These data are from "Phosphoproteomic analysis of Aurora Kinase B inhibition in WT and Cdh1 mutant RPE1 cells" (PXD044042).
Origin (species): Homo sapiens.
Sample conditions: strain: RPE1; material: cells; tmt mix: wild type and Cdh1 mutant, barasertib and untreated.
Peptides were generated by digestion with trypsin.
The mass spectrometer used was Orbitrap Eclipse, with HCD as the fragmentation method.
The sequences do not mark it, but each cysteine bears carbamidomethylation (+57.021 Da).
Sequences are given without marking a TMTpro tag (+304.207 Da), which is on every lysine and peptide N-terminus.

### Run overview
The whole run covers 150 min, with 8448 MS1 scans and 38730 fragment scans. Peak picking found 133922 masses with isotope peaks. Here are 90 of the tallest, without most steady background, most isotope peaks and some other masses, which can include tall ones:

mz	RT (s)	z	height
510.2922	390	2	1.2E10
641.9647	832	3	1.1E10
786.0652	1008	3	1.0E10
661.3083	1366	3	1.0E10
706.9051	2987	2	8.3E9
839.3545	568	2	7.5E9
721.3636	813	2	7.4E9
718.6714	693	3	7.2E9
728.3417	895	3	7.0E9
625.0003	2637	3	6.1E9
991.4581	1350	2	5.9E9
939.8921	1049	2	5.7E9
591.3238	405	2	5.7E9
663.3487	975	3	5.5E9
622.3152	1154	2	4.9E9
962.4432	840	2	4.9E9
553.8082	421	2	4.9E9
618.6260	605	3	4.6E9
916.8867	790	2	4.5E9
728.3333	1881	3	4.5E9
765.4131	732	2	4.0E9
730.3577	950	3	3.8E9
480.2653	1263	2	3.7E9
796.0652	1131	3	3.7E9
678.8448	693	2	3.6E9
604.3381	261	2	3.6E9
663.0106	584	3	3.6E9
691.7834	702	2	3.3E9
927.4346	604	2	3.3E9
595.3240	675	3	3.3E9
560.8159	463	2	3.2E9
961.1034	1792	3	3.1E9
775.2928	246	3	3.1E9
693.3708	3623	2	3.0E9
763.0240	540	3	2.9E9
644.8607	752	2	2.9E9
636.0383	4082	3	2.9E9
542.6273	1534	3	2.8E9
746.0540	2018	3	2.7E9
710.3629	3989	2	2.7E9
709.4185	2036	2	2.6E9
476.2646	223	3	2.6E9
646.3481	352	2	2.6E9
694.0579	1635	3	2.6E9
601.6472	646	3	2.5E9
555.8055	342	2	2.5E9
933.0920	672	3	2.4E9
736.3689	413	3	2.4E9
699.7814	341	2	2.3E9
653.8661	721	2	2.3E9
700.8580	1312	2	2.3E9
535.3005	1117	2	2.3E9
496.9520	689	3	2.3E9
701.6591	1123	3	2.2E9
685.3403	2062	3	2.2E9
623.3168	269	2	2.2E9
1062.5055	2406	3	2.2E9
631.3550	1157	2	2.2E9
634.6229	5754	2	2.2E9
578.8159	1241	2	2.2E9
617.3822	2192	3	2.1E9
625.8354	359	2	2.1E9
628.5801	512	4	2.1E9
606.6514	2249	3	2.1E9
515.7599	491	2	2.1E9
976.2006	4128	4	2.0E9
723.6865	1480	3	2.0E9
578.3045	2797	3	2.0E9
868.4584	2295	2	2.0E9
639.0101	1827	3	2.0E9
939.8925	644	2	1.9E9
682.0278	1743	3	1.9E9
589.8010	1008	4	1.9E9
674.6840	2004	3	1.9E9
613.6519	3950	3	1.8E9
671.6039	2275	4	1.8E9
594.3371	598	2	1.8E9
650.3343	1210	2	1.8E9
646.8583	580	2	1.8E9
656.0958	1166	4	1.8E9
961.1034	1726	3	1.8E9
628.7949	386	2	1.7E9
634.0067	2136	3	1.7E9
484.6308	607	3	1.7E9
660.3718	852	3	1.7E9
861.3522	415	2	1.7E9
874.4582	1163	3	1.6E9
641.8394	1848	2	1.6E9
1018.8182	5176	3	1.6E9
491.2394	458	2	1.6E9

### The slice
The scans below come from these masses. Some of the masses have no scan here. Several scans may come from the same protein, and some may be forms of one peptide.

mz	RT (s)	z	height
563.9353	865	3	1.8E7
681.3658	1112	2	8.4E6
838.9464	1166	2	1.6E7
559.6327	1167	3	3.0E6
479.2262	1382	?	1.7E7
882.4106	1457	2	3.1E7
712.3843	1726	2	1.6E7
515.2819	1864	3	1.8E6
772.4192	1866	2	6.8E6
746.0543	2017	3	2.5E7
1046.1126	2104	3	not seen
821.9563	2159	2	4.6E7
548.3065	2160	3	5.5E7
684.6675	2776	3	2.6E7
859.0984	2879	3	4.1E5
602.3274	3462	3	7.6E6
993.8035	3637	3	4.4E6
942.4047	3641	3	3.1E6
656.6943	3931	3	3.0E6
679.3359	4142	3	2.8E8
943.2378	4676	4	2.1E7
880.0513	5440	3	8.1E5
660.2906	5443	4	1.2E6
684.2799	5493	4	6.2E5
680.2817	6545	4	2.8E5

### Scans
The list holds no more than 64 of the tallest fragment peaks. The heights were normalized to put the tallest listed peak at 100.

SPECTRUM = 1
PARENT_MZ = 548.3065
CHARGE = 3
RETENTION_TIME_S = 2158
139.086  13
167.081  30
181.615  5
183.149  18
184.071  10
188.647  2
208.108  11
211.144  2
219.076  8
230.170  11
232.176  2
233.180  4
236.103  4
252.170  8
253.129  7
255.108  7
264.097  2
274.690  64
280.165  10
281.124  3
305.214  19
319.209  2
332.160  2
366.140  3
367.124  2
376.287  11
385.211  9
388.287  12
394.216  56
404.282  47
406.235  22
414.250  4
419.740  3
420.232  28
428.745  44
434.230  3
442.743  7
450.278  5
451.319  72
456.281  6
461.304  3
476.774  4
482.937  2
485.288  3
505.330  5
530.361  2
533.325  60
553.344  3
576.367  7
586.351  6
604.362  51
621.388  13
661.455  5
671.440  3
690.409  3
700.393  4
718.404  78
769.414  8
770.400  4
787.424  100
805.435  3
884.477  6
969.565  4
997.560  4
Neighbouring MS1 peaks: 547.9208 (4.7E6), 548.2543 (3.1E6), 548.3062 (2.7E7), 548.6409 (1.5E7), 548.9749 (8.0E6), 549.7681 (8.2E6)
Peak identities: y1 +K 451.319; y2++ +P 274.690; y3 +L 661.455; b1 +V 404.282; b2 +E 533.325; b3 +A 604.362; b4 +N 718.404; y2-H2O 530.361; b3-H2O 586.351; b4-H2O 700.393; b5-H3PO4 787.424; b6-H3PO4 884.477; b7-H3PO4 997.560; a1 376.287; a2 505.330; a3 576.367; a4 690.409; int PL-CO 183.149; int PL 211.144; intact tag 305.214
Proposed sequence: VEANS(+79.97)PLPK [near certain, 99%]
Source protein: Syncoilin (SYNC, Q9H7C4)

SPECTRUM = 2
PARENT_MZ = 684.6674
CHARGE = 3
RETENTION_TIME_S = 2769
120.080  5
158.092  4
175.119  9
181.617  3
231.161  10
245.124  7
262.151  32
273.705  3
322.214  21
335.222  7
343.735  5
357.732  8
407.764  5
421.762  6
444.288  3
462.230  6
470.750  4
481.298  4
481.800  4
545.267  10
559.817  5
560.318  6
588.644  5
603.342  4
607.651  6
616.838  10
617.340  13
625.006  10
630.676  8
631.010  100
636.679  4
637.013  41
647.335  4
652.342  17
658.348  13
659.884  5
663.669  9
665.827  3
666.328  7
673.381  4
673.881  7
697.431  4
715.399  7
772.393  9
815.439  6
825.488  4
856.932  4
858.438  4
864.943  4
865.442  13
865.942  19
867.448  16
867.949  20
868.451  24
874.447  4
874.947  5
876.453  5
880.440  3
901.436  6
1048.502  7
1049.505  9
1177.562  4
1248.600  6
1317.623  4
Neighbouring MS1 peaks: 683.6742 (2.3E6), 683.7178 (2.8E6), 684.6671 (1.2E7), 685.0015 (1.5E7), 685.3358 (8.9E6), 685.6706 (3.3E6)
Peak identities: y1 +R 175.119; y2 +S 262.151; y4 +AE 462.230; b1++ +R 231.161; b5++ 470.750; b8++ +FEN 665.827; y1-NH3 158.092; y2-NH3 245.124; y5-CH4SO 545.267; y6-CH4SO 658.348; y7-CH4SO 772.393; y8-CH4SO 901.436; y9-CH4SO 1048.502; b3-H3PO4++ 322.214; b4-H3PO4++ 357.732; b5-H3PO4++ 421.762; b7-H3PO4++ 559.817; b8-H3PO4++ 616.838; b9-H3PO4++ 673.381; imm F 120.080; b7-H3PO4++ isotope 560.318; b8-H3PO4++ isotope 617.340; y9-CH4SO isotope 1049.505
Proposed sequence: RLS(+79.97)AQFENLM(+15.99)AESR [near certain, 99%]
Source protein: Syncoilin (SYNC, Q9H7C4)

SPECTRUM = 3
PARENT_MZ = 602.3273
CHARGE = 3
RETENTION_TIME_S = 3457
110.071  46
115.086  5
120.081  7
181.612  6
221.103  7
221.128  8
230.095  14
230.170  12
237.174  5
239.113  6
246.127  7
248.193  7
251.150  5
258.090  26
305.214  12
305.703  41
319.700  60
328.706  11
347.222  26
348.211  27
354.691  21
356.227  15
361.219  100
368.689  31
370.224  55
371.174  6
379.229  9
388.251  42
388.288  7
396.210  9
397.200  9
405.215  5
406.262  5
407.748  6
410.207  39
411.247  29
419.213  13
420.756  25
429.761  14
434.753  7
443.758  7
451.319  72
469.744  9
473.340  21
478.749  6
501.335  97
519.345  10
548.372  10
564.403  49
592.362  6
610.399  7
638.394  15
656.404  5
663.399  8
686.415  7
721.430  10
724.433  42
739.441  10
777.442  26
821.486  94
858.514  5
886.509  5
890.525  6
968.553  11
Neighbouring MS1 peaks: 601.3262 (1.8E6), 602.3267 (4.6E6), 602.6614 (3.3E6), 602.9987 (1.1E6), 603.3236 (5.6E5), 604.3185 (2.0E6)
Peak identities: y1 +K 451.319; y2 +L 564.403; y3 +C 724.433; y4 +P 821.486; y4++ 411.247; y5 +F 968.553; b3++ +T(+79.97)IH 368.689; b4++ +T 419.213; b2-H3PO4 501.335; b3-H3PO4 638.394; b3-H3PO4++ 319.700; b4-H3PO4 739.441; b4-H3PO4++ 370.224; b4-H2O++ 410.207; b5-H3PO4 886.509; b5-H3PO4++ 443.758; int HT-H2O 221.103; int PC-CO 230.095; int HT 239.113; int IH 251.150; int PC 258.090; int PCL 371.174; imm H 110.071; imm F 120.081; intact tag 305.214
Proposed sequence: T(+79.97)IHTFPCLK [likely, 65%] / TIHT(+79.97)FPCLK [long shot, 35%]
Localization is not certain.
Source protein: Cerebellar degeneration-related protein 2-like (CDR2L, Q86X02)

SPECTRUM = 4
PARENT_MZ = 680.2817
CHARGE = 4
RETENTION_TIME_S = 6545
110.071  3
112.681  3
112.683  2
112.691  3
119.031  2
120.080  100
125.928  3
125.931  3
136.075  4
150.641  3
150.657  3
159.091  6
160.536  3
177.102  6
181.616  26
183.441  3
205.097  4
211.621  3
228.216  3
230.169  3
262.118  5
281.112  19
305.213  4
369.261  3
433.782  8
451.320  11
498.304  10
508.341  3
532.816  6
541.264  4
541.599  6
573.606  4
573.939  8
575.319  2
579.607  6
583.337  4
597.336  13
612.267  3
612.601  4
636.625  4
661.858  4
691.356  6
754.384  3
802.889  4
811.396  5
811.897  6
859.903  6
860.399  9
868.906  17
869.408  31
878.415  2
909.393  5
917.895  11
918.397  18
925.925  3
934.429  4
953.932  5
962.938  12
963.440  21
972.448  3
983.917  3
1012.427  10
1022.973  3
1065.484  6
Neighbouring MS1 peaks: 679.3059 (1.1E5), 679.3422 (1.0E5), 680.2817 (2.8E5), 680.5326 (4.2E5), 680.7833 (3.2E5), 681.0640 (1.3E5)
Peak identities: y2 +FD 281.112; b1++ +K 369.261; b2++ +E 433.782; b3++ +E 498.304; b4-H3PO4++ 532.816; b5-H3PO4++ 597.336; b6-H3PO4++ 661.858; b9-H3PO4++ 860.399; b10-H3PO4++ 917.895; int GFG 262.118; imm F 120.080; intact tag 305.213; b10-H3PO4++ isotope 918.397
Proposed sequence: KEES(+79.97)EES(+79.97)DDDMGFGLFD [near certain, 99%]
Source protein: Large ribosomal subunit protein P2 (RPLP2, P05387) (or a close relative)

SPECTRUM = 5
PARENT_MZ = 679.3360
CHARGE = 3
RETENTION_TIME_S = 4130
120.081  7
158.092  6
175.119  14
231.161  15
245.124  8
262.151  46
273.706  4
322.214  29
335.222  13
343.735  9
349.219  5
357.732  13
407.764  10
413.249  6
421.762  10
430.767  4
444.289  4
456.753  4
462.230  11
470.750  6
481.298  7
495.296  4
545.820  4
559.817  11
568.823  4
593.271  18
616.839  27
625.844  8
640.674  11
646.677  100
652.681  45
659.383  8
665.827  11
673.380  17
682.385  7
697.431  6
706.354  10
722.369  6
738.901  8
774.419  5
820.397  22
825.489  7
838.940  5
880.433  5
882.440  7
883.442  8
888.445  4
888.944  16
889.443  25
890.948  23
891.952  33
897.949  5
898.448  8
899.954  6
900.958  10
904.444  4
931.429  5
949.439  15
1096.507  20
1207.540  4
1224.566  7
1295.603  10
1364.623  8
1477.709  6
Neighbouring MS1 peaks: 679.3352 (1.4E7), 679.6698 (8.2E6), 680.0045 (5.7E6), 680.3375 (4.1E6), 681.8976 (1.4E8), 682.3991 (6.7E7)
Compared with scan 2, this peptide measures about 15.99 Da lighter. Shared peaks include scan 2's b1++, b5++, b8++, y1, y2 and y4.
Peak identities: y1 +R 175.119; y2 +S 262.151; y4 +AE 462.230; y5 +M 593.271; y6 +L 706.354; y7 +N 820.397; y8 +E 949.439; y9 +F 1096.507; y10 +Q 1224.566; y11 +A 1295.603; b1++ +R 231.161; b5++ 470.750; b8++ +FEN 665.827; b9++ +L 722.369; y1-NH3 158.092; y2-NH3 245.124; y10-NH3 1207.540; y12-H3PO4 1364.623; y13-H3PO4 1477.709; b3-H3PO4++ 322.214; b4-H3PO4++ 357.732; b5-H3PO4++ 421.762; b6-H3PO4++ 495.296; b7-H3PO4++ 559.817; b8-H3PO4++ 616.839; b9-H3PO4++ 673.380; b10-H3PO4++ 738.901; b11-H3PO4++ 774.419; b12-H3PO4++ 838.940; parent-H3PO4+++ 646.677; imm F 120.081
Proposed sequence: RLS(+79.97)AQFENLMAESR [near certain, 99%]
Source protein: Syncoilin (SYNC, Q9H7C4)

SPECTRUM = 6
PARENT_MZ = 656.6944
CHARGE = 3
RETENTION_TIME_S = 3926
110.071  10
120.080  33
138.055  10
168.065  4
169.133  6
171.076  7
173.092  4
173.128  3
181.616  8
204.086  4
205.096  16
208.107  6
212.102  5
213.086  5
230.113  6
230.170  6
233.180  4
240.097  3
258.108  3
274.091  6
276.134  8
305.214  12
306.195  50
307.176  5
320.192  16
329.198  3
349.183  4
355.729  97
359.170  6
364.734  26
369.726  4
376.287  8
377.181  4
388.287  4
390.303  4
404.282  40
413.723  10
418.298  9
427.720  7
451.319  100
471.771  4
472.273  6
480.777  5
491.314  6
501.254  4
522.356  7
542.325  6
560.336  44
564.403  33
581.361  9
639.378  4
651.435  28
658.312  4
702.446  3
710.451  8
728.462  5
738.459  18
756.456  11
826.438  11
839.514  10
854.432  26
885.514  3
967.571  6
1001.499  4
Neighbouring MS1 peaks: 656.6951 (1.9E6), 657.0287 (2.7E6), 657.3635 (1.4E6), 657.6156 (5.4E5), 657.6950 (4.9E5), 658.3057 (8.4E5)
Peak identities: y1 +K 451.319; y2 +I 564.403; y3 +S 651.435; y5 +TS 839.514; y7 +GA 967.571; b1 +V 404.282; b2 +S 491.314; b3 +S(+79.97) 658.312; b5 +PV 854.432; b6 +F 1001.499; b3-H3PO4 560.336; b5-H3PO4 756.456; a1 376.287; a5 826.438; int AT 173.092; int FG 205.096; int GAT-H2O 212.102; int GAT 230.113; int FGA 276.134; int FGAT 377.181; imm F 120.080; intact tag 305.214
Proposed sequence: VSS(+79.97)PVFGATSSIK [near certain, 99%]
Source protein: DNA endonuclease RBBP8 (RBBP8, Q99708)

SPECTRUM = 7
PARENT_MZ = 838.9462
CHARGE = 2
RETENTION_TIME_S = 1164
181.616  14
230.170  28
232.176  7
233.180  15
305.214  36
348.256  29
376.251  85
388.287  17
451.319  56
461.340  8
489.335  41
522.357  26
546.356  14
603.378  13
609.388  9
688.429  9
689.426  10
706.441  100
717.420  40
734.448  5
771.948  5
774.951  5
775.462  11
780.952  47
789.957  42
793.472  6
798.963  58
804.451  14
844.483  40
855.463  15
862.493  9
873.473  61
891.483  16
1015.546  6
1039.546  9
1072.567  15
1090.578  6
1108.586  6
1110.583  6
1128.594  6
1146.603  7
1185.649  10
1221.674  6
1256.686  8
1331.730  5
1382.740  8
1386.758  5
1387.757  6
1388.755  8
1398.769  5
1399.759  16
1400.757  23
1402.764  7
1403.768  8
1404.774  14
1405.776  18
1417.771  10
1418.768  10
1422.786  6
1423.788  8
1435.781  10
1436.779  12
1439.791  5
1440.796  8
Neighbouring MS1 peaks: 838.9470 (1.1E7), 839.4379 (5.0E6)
Peak identities: y1 +K 451.319; y2 +A 522.357; y3 +S 609.388; y4 +P 706.441; b1 +A 376.251; b2 +L 489.335; b3 +G 546.356; b4 +G 603.378; b5 +N 717.420; b6 +S 804.451; y4-H2O 688.429; y5-H3PO4 775.462; y6-H3PO4 862.493; y9-H3PO4 1090.578; b7-H3PO4 873.473; b10-H3PO4 1128.594; a1 348.256; a2 461.340; a5 689.426; parent-H3PO4++ 789.957; intact tag 305.214
Proposed sequence: ALGGNSS(+79.97)PSAK [very likely, 95%]
Source protein: Large ribosomal subunit protein P2 (RPLP2, P05387)

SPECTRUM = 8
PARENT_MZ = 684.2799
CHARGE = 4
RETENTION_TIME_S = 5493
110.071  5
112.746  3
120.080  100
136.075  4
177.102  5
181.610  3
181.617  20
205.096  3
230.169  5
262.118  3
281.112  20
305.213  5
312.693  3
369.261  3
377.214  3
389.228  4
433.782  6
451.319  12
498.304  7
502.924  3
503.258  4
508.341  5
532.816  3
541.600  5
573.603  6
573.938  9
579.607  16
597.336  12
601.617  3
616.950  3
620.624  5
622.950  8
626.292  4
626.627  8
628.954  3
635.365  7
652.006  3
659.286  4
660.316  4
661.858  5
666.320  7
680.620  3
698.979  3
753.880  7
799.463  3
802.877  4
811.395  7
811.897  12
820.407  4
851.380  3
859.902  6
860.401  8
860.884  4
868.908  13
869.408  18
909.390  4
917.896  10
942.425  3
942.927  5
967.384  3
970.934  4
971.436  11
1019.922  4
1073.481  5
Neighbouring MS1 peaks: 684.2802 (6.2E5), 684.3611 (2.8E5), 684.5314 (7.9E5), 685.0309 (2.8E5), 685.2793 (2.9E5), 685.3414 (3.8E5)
Compared with scan 4, this peptide measures about 15.99 Da heavier. Recurring here: that scan's b1++, b2++, b3++ and y2.
Peak identities: y2 +FD 281.112; b1++ +K 369.261; b2++ +E 433.782; b3++ +E 498.304; b4-H3PO4++ 532.816; b5-H3PO4++ 597.336; b6-H3PO4++ 661.858; b10-H3PO4++ 917.896; b12-H3PO4++ 1019.922; int GFG 262.118; imm F 120.080; intact tag 305.213
Proposed sequence: KEES(+79.97)EES(+79.97)DDDM(+15.99)GFGLFD [near certain, 99%]
Source protein: Large ribosomal subunit protein P2 (RPLP2, P05387) (or a close relative)

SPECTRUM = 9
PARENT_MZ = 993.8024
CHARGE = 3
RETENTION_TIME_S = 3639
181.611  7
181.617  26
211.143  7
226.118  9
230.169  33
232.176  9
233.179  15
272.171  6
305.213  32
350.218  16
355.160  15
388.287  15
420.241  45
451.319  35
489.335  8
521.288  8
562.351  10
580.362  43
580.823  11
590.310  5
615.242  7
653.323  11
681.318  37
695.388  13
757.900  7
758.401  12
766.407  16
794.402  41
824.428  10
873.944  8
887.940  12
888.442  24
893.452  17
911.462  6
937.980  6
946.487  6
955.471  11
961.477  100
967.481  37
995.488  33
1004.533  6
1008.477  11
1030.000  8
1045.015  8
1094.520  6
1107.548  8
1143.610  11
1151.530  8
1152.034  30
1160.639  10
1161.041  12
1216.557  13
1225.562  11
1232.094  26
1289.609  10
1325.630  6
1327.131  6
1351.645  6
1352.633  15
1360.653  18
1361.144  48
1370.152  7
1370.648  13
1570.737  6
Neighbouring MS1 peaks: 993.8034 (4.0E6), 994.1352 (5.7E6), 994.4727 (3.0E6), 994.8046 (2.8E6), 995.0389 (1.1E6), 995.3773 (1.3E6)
Peak identities: y1 +K 451.319; y2 +E 580.362; y3 +D 695.388; y4 +E 824.428; b1 +D 420.241; b2 +T 521.288; b3 +C 681.318; b4 +L 794.402; b6 +PL 1004.533; b7 +R 1160.639; b7++ 580.823; b10++ +PQE 757.900; b12++ +ME 887.940; y2-H2O 562.351; y5-H3PO4 893.452; y6-H3PO4 1008.477; y7-H3PO4 1107.548; b7-NH3 1143.610; b17-H3PO4++ 1151.530; a3 653.323; a4 766.407; int PQE 355.160; int PQEME 615.242; intact tag 305.213; b10++ isotope 758.401; b12++ isotope 888.442
Proposed sequence: DTCLPLRPQEMEVDS(+79.97)EDEK [near certain, 99%]
Source protein: Polycomb protein SUZ12 (SUZ12, Q15022)

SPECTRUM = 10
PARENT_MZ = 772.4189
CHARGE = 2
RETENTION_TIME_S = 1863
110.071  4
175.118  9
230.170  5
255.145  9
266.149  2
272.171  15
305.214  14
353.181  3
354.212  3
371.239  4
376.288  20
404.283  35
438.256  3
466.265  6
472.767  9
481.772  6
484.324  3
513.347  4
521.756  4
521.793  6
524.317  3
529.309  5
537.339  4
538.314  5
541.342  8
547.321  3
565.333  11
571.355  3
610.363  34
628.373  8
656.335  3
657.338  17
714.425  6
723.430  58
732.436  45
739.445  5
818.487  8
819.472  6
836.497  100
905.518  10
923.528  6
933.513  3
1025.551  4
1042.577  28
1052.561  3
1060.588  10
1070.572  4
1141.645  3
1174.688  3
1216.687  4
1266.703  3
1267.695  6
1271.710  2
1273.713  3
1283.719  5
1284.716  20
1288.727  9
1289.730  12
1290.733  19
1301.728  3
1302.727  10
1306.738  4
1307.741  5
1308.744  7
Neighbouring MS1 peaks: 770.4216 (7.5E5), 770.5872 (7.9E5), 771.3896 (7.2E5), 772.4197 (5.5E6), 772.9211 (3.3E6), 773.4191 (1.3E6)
Peak identities: y1 +R 175.118; y2 +P 272.171; y3 +V 371.239; y4 +L 484.324; y5 +S 571.355; y7 +PA 739.445; y8 +P 836.497; b1 +V 404.283; b2 +H 541.342; y2-NH3 255.145; y3-NH3 354.212; y8-H2O 818.487; y8-NH3 819.472; y9-H3PO4 905.518; y10-H3PO4 1042.577; y10-H3PO4++ 521.793; b3-H3PO4 610.363; b6-H3PO4++ 438.256; b7-H3PO4++ 481.772; b7-H2O++ 521.756; b8-H3PO4++ 538.314; b9-H3PO4 1174.688; a1 376.288; a2 513.347; parent-H3PO4++ 723.430; int PPA 266.149; int PPAS 353.181; int PPASL 466.265; int PPASLV 565.333; imm H 110.071; intact tag 305.214
Proposed sequence: VHS(+79.97)PPASLVPR [near certain, 99%]
Source protein: Mini-chromosome maintenance complex-binding protein (MCMBP, Q9BTE3)

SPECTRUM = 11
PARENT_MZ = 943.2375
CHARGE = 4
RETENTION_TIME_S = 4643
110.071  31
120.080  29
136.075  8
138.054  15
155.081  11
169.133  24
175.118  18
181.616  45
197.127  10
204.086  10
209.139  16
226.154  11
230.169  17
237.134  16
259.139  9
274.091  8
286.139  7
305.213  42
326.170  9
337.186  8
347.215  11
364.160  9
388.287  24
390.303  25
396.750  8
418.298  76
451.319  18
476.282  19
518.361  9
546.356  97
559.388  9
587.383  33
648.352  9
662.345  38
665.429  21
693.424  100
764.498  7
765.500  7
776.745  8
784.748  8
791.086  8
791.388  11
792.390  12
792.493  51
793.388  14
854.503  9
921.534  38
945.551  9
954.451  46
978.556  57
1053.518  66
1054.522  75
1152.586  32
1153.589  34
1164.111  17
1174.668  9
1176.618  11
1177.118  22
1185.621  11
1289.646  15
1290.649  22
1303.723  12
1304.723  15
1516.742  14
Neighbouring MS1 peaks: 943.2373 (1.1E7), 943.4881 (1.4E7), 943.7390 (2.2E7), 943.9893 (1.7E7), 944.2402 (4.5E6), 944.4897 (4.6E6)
Peak identities: y1 +R 175.118; y4 +TVT 476.282; y6 +GE 662.345; y7 +E 791.388; y8 +Y 954.451; y9 +V 1053.518; y10 +V 1152.586; y11 +H 1289.646; b1 +I 418.298; b2 +Q 546.356; b3 +F 693.424; b4 +V 792.493; b5 +E 921.534; b6 +G 978.556; b8 +PV 1174.668; b9 +E 1303.723; b12++ +PGK 945.551; b16++ 1176.618; y2-NH3 259.139; a1 390.303; a2 518.361; a3 665.429; a4 764.498; int GP 155.081; int PV-CO 169.133; int PV 197.127; int HV-CO 209.139; int HV 237.134; int VEG 286.139; int PVE 326.170; int PEH 364.160; int PGK 587.383; imm H 110.071; imm F 120.080; imm Y 136.075; intact tag 305.213; y9 isotope 1054.522; y10 isotope 1153.589; b16++ isotope 1177.118; y11 isotope 1290.649; b9 isotope 1304.723
Proposed sequence: IQFVEGPVEPGKPTS(+79.97)PEHVVYEGETVTR [likely, 80%] / IQFVEGPVEPGKPT(+79.97)SPEHVVYEGETVTR [long shot, 20%]
Localization is not certain.
Source protein: Syncoilin (SYNC, Q9H7C4)

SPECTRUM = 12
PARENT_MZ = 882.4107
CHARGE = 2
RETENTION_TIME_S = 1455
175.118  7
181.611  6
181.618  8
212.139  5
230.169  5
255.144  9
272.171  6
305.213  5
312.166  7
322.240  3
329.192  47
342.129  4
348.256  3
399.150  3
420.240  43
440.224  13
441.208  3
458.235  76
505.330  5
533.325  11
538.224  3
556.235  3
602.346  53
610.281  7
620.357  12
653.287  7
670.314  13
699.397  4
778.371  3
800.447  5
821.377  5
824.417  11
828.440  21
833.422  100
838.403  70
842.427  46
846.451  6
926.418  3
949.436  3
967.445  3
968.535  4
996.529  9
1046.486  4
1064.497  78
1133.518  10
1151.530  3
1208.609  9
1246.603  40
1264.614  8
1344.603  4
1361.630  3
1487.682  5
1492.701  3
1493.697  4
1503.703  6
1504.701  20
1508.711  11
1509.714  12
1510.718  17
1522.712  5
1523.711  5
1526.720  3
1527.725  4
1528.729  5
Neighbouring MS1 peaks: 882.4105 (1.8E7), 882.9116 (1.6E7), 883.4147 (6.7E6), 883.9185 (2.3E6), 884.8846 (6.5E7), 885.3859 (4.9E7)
Peak identities: y1 +R 175.118; y2 +P 272.171; y3 +G 329.192; y4 +E 458.235; y6 +PD 670.314; y8 +PA 838.403; y9 +E 967.445; y10 +P 1064.497; b1 +D 420.240; b2 +L 533.325; b5 +S(+79.97)PE 926.418; y2-NH3 255.144; y3-NH3 312.166; y4-H2O 440.224; y4-NH3 441.208; y5-NH3 556.235; y6-NH3 653.287; y8-NH3 821.377; y9-H2O 949.436; y10-H2O 1046.486; y11-H3PO4 1133.518; y12-H3PO4 1246.603; b3-H3PO4 602.346; b4-H3PO4 699.397; b5-H3PO4 828.440; b7-H3PO4 996.529; b9-H3PO4 1208.609; a2 505.330; parent-H3PO4++ 833.422; int PDE 342.129; int PDEG 399.150; intact tag 305.213
Proposed sequence: DLS(+79.97)PEPAPDEGPR [near certain, 99%]
Source protein: Bromo adjacent homology domain-containing 1 protein (BAHD1, Q8TBE0)

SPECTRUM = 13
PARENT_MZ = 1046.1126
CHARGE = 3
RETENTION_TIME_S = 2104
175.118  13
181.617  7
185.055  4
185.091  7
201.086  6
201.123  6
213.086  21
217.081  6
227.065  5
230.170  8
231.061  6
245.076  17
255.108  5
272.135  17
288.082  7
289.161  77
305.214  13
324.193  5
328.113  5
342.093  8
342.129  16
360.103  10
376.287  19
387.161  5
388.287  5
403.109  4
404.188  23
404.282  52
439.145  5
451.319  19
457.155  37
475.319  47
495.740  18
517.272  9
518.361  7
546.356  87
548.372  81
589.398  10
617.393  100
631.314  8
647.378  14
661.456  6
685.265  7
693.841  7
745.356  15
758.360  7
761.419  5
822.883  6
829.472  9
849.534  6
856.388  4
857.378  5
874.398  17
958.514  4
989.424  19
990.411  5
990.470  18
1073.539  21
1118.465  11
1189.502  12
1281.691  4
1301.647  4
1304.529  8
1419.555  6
Peak identities: y1 +R 175.118; y2 +N 289.161; y3 +D 404.188; y4 +I 517.272; y5 +N 631.314; y6 +N 745.356; y7 +E 874.398; y8 +D 989.424; y9 +E 1118.465; y10 +A 1189.502; y11 +D 1304.529; y12 +D 1419.555; b1 +V 404.282; b2 +A 475.319; b3 +A 546.356; b4 +A 617.393; b6 +PD 829.472; b7 +E 958.514; b8 +D 1073.539; b10 +LD 1301.647; y2-NH3 272.135; y3-NH3 387.161; y7-H2O 856.388; y7-NH3 857.378; a1 376.287; a3 518.361; a4 589.398; int PD-CO 185.091; int AE 201.086; int PD 213.086; int DE-CO 217.081; int DE-H2O 227.065; int DD 231.061; int DE 245.076; int DGD 288.082; int DED-H2O 342.093; int PDE 342.129; int DED 360.103; int DGDD 403.109; int PDED 457.155; int PDEDLD 685.265; intact tag 305.214
Proposed sequence: VAAAPDEDLDGDDEDDAEDENNIDNR [near certain, 99%]
Source protein: EKC/KEOPS complex subunit GON7 (GON7, Q9BXV9)

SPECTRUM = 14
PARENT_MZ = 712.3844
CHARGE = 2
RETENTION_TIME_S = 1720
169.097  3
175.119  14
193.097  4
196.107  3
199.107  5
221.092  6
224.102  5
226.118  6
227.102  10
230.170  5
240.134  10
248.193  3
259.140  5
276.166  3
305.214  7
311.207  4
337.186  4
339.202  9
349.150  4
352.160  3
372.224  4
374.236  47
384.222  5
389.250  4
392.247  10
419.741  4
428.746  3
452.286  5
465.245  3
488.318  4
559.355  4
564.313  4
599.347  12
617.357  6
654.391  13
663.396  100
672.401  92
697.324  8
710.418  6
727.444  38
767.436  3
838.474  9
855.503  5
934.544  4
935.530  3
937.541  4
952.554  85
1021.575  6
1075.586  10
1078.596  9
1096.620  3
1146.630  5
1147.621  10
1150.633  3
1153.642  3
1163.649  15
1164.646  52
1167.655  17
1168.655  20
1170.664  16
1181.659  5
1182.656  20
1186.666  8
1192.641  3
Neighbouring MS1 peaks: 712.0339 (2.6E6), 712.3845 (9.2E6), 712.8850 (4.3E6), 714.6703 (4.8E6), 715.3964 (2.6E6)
Peak identities: y1 +R 175.119; y2 +T 276.166; y3 +L 389.250; y4 +V 488.318; y5 +A 559.355; y7 +PA 727.444; y8 +Q 855.503; y9 +P 952.554; b3 +S(+79.97)PQ 697.324; y2-NH3 259.140; y3-NH3 372.224; y7-NH3 710.418; y8-NH3++ 419.741; y9-H2O 934.544; y9-NH3 935.530; b3-H3PO4 599.347; b5-H3PO4 767.436; b6-H3PO4 838.474; b7-H3PO4 937.541; parent-H3PO4++ 663.396; int PAA 240.134; int PAAV 339.202; int PAAVL 452.286; int PQPAA 465.245; int PQPAAV 564.313; intact tag 305.214
Proposed sequence: S(+79.97)PQPAAVLTR [near certain, 99%]
Source protein: Zinc finger and BTB domain-containing protein 38 (ZBTB38, Q8NAP3)

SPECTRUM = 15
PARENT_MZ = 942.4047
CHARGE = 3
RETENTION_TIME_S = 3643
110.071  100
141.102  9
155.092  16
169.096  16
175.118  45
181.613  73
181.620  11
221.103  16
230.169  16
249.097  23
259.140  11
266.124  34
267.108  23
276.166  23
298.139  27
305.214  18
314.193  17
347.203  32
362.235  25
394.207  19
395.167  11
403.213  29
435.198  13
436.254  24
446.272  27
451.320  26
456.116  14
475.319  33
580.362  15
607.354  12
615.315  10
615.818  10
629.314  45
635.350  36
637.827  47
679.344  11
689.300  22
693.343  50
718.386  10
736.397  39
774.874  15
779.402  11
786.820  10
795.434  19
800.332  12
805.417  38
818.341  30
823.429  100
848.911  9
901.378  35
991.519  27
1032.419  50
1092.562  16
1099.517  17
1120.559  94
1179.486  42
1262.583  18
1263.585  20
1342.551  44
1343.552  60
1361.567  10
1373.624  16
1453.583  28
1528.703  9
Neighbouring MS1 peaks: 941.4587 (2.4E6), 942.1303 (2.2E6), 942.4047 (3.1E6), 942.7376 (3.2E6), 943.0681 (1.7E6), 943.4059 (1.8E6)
Peak identities: y1 +R 175.118; y2 +T 276.166; y3 +A 347.203; y4 +V 446.272; y5 +Y(+79.97) 689.300; y6 +E 818.341; b1 +G 362.235; b2 +L 475.319; b3 +C 635.350; b4 +T 736.397; b5 +S 823.429; b7 +PA 991.519; b8 +E 1120.559; b9++ +H 629.314; b10++ +Q 693.343; b11++ +Y 774.874; y2-NH3 259.140; y6-H2O 800.332; y7-H3PO4 901.378; y8-H3PO4 1032.419; y9-H3PO4 1179.486; y10-H3PO4 1342.551; b4-H2O 718.386; b5-H2O 805.417; a3 607.354; a5 795.434; a8 1092.562; int PA-CO 141.102; int PA 169.096; int EH-H2O 249.097; int HQ 266.124; int EH 267.108; int PAE 298.139; int EHQ 395.167; int PAEH 435.198; imm H 110.071; intact tag 305.214; y10-H3PO4 isotope 1343.552
Proposed sequence: GLCTSPAEHQYFMT(+79.97)EY(+79.97)VATR [near certain, 99%]
Source protein: Mitogen-activated protein kinase 7 (MAPK7, Q13164)

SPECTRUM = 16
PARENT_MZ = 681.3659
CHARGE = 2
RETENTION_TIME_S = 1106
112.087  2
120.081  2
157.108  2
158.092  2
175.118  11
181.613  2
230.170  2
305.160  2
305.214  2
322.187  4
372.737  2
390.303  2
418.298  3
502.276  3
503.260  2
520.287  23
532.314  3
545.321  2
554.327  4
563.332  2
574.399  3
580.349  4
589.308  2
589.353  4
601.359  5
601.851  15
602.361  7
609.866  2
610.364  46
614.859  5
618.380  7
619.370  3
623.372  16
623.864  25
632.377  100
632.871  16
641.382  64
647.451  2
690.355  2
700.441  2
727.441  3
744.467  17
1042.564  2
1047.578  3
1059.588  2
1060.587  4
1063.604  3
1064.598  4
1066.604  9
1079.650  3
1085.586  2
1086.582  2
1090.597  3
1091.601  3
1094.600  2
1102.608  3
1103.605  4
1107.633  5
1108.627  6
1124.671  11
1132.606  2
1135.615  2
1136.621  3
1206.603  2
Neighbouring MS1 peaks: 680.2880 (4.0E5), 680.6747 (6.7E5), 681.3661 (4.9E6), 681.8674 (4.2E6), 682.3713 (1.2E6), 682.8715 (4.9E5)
Peak identities: y1 +R 175.118; y2 +F 322.187; y4 +PT 520.287; b1 +I 418.298; b2 +R 574.399; y1-H2O 157.108; y1-NH3 158.092; y2-NH3 305.160; y4-H2O 502.276; y4-NH3 503.260; y5-H3PO4 589.308; y6-H3PO4 690.355; b4-H3PO4 744.467; b4-H3PO4++ 372.737; b7-H3PO4++ 545.321; a1 390.303; a3 647.451; parent-H3PO4++ 632.377; imm R-NH3 112.087; imm F 120.081; intact tag 305.214
Proposed sequence: IRTS(+79.97)PTFR [near certain, 98%]
Source protein: Large ribosomal subunit protein uL23 (RPL23A, P62750)

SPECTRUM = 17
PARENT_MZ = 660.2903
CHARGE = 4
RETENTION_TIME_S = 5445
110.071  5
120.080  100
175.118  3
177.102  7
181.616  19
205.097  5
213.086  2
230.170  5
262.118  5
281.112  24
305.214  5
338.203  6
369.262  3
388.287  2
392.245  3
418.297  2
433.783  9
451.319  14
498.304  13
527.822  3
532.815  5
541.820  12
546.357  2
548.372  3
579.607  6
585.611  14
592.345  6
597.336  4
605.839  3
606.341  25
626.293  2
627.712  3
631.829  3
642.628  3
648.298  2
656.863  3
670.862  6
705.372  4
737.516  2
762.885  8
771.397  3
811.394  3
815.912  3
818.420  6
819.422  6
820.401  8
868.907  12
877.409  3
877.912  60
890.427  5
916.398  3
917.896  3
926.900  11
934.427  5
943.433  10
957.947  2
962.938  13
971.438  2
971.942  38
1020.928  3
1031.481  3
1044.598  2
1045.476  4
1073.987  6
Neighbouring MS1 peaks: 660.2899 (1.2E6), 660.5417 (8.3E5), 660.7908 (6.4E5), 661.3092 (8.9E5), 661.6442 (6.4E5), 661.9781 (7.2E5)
Relative to scan 4, the neutral mass is about 79.97 Da lighter. Shared peaks include that scan's b1++, b2++, b3++ and y2.
Peak identities: y2 +FD 281.112; b1 +K 737.516; b1++ 369.262; b2++ +E 433.783; b3++ +E 498.304; b4++ +S 541.820; b5++ +E 606.341; b6++ +E 670.862; b10++ 926.900; b12++ +MG 1020.928; b4-H2O++ 532.815; b5-H2O++ 597.336; b7-H3PO4++ 705.372; b8-H3PO4++ 762.885; b9-H3PO4++ 820.401; b10-H3PO4++ 877.912; b10-H2O++ 917.896; b11-H3PO4++ 943.433; b12-H3PO4++ 971.942; b13-H3PO4++ 1045.476; b14-H3PO4++ 1073.987; int GF-CO 177.102; int GF 205.097; int GFG 262.118; imm F 120.080; intact tag 305.214
Proposed sequence: KEESEES(+79.97)DDDMGFGLFD [very likely, 85%] / KEES(+79.97)EESDDDMGFGLFD [long shot, 10%]
Localization is not certain.
Source protein: Large ribosomal subunit protein P2 (RPLP2, P05387) (or a close relative)

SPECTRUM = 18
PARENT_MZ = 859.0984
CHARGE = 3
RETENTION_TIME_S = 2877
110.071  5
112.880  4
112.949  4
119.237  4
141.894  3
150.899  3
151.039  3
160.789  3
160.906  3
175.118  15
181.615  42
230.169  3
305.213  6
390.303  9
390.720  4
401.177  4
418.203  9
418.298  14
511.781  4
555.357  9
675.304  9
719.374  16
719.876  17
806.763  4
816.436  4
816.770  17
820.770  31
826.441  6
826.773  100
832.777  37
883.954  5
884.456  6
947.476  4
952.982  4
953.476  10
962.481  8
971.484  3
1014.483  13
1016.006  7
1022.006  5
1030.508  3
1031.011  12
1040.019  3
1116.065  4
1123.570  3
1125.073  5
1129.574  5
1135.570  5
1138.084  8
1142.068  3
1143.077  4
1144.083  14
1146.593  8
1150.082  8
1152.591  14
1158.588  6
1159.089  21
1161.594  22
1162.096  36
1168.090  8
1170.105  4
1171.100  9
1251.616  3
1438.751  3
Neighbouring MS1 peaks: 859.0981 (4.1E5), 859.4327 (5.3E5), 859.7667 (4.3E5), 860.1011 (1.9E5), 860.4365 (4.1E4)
Peak identities: y1 +R 175.118; y3 +NE 418.203; y5 +QE 675.304; y8 +PLE 1014.483; y12++ 719.374; y15++ +SLE 883.954; b1 +L 418.298; b2 +H 555.357; y3-NH3 401.177; y18-H3PO4++ 1030.508; a1 390.303; parent-H3PO4+++ 826.441; imm H 110.071; intact tag 305.213; y12++ isotope 719.876; y15++ isotope 884.456
Proposed sequence: LHSS(+79.97)SLELGPRPLEQENER [toss-up, 55%] / LHS(+79.97)SSLELGPRPLEQENER [long shot, 35%]
Localization is not certain.
Source protein: Cerebellar degeneration-related protein 2-like (CDR2L, Q86X02)

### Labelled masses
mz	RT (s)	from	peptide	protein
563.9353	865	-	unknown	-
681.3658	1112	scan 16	IRTS(+79.97)PTFR	RPL23A
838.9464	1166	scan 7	ALGGNSS(+79.97)PSAK	RPLP2
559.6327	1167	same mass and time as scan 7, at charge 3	ALGGNSS(+79.97)PSAK	RPLP2
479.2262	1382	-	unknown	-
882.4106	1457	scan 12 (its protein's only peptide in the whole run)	DLS(+79.97)PEPAPDEGPR	BAHD1 (rests on one peptide)
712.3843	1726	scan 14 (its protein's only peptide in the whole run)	S(+79.97)PQPAAVLTR	ZBTB38 (rests on one peptide)
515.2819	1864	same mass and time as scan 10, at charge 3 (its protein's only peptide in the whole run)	VHS(+79.97)PPASLVPR	MCMBP (rests on one peptide)
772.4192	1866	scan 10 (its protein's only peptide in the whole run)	VHS(+79.97)PPASLVPR	MCMBP (rests on one peptide)
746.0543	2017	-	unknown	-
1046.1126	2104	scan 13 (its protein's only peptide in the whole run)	VAAAPDEDLDGDDEDDAEDENNIDNR	GON7 (rests on one peptide)
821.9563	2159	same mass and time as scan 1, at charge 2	VEANS(+79.97)PLPK	SYNC
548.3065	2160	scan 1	VEANS(+79.97)PLPK	SYNC
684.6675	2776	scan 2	RLS(+79.97)AQFENLM(+15.99)AESR	SYNC
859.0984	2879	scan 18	LHSS(+79.97)SLELGPRPLEQENER (site uncertain)	CDR2L
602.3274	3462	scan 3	T(+79.97)IHTFPCLK (site uncertain)	CDR2L
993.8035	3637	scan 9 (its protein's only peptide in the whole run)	DTCLPLRPQEMEVDS(+79.97)EDEK	SUZ12 (rests on one peptide)
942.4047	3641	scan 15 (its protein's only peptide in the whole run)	GLCTSPAEHQYFMT(+79.97)EY(+79.97)VATR	MAPK7 (rests on one peptide)
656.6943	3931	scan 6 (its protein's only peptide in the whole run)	VSS(+79.97)PVFGATSSIK	RBBP8 (rests on one peptide)
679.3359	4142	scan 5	RLS(+79.97)AQFENLMAESR	SYNC
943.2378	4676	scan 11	IQFVEGPVEPGKPTS(+79.97)PEHVVYEGETVTR (site uncertain)	SYNC
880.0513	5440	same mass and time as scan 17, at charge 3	KEESEES(+79.97)DDDMGFGLFD (site uncertain)	RPLP2 (or a close relative)
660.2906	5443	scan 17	KEESEES(+79.97)DDDMGFGLFD (site uncertain)	RPLP2 (or a close relative)
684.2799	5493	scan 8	KEES(+79.97)EES(+79.97)DDDM(+15.99)GFGLFD	RPLP2 (or a close relative)
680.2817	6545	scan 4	KEES(+79.97)EES(+79.97)DDDMGFGLFD	RPLP2 (or a close relative)

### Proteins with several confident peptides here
- Scans 1, 2, 5 and 11: 3 peptides of Syncoilin (SYNC, Q9H7C4). These scans cover residues 22-30, 118-145 and 323-336 of its 482 residues.
- Scans 3 and 18: 2 peptides of Cerebellar degeneration-related protein 2-like (CDR2L, Q86X02). These scans cover residues 154-162 and 176-194 of its 465 residues.
- Scans 4, 7, 8 and 17: 2 peptides of Large ribosomal subunit protein P2 (RPLP2, P05387). These scans cover residues 11-21 and 99-115 of its 115 residues. 1 of the peptides could also come from a close relative.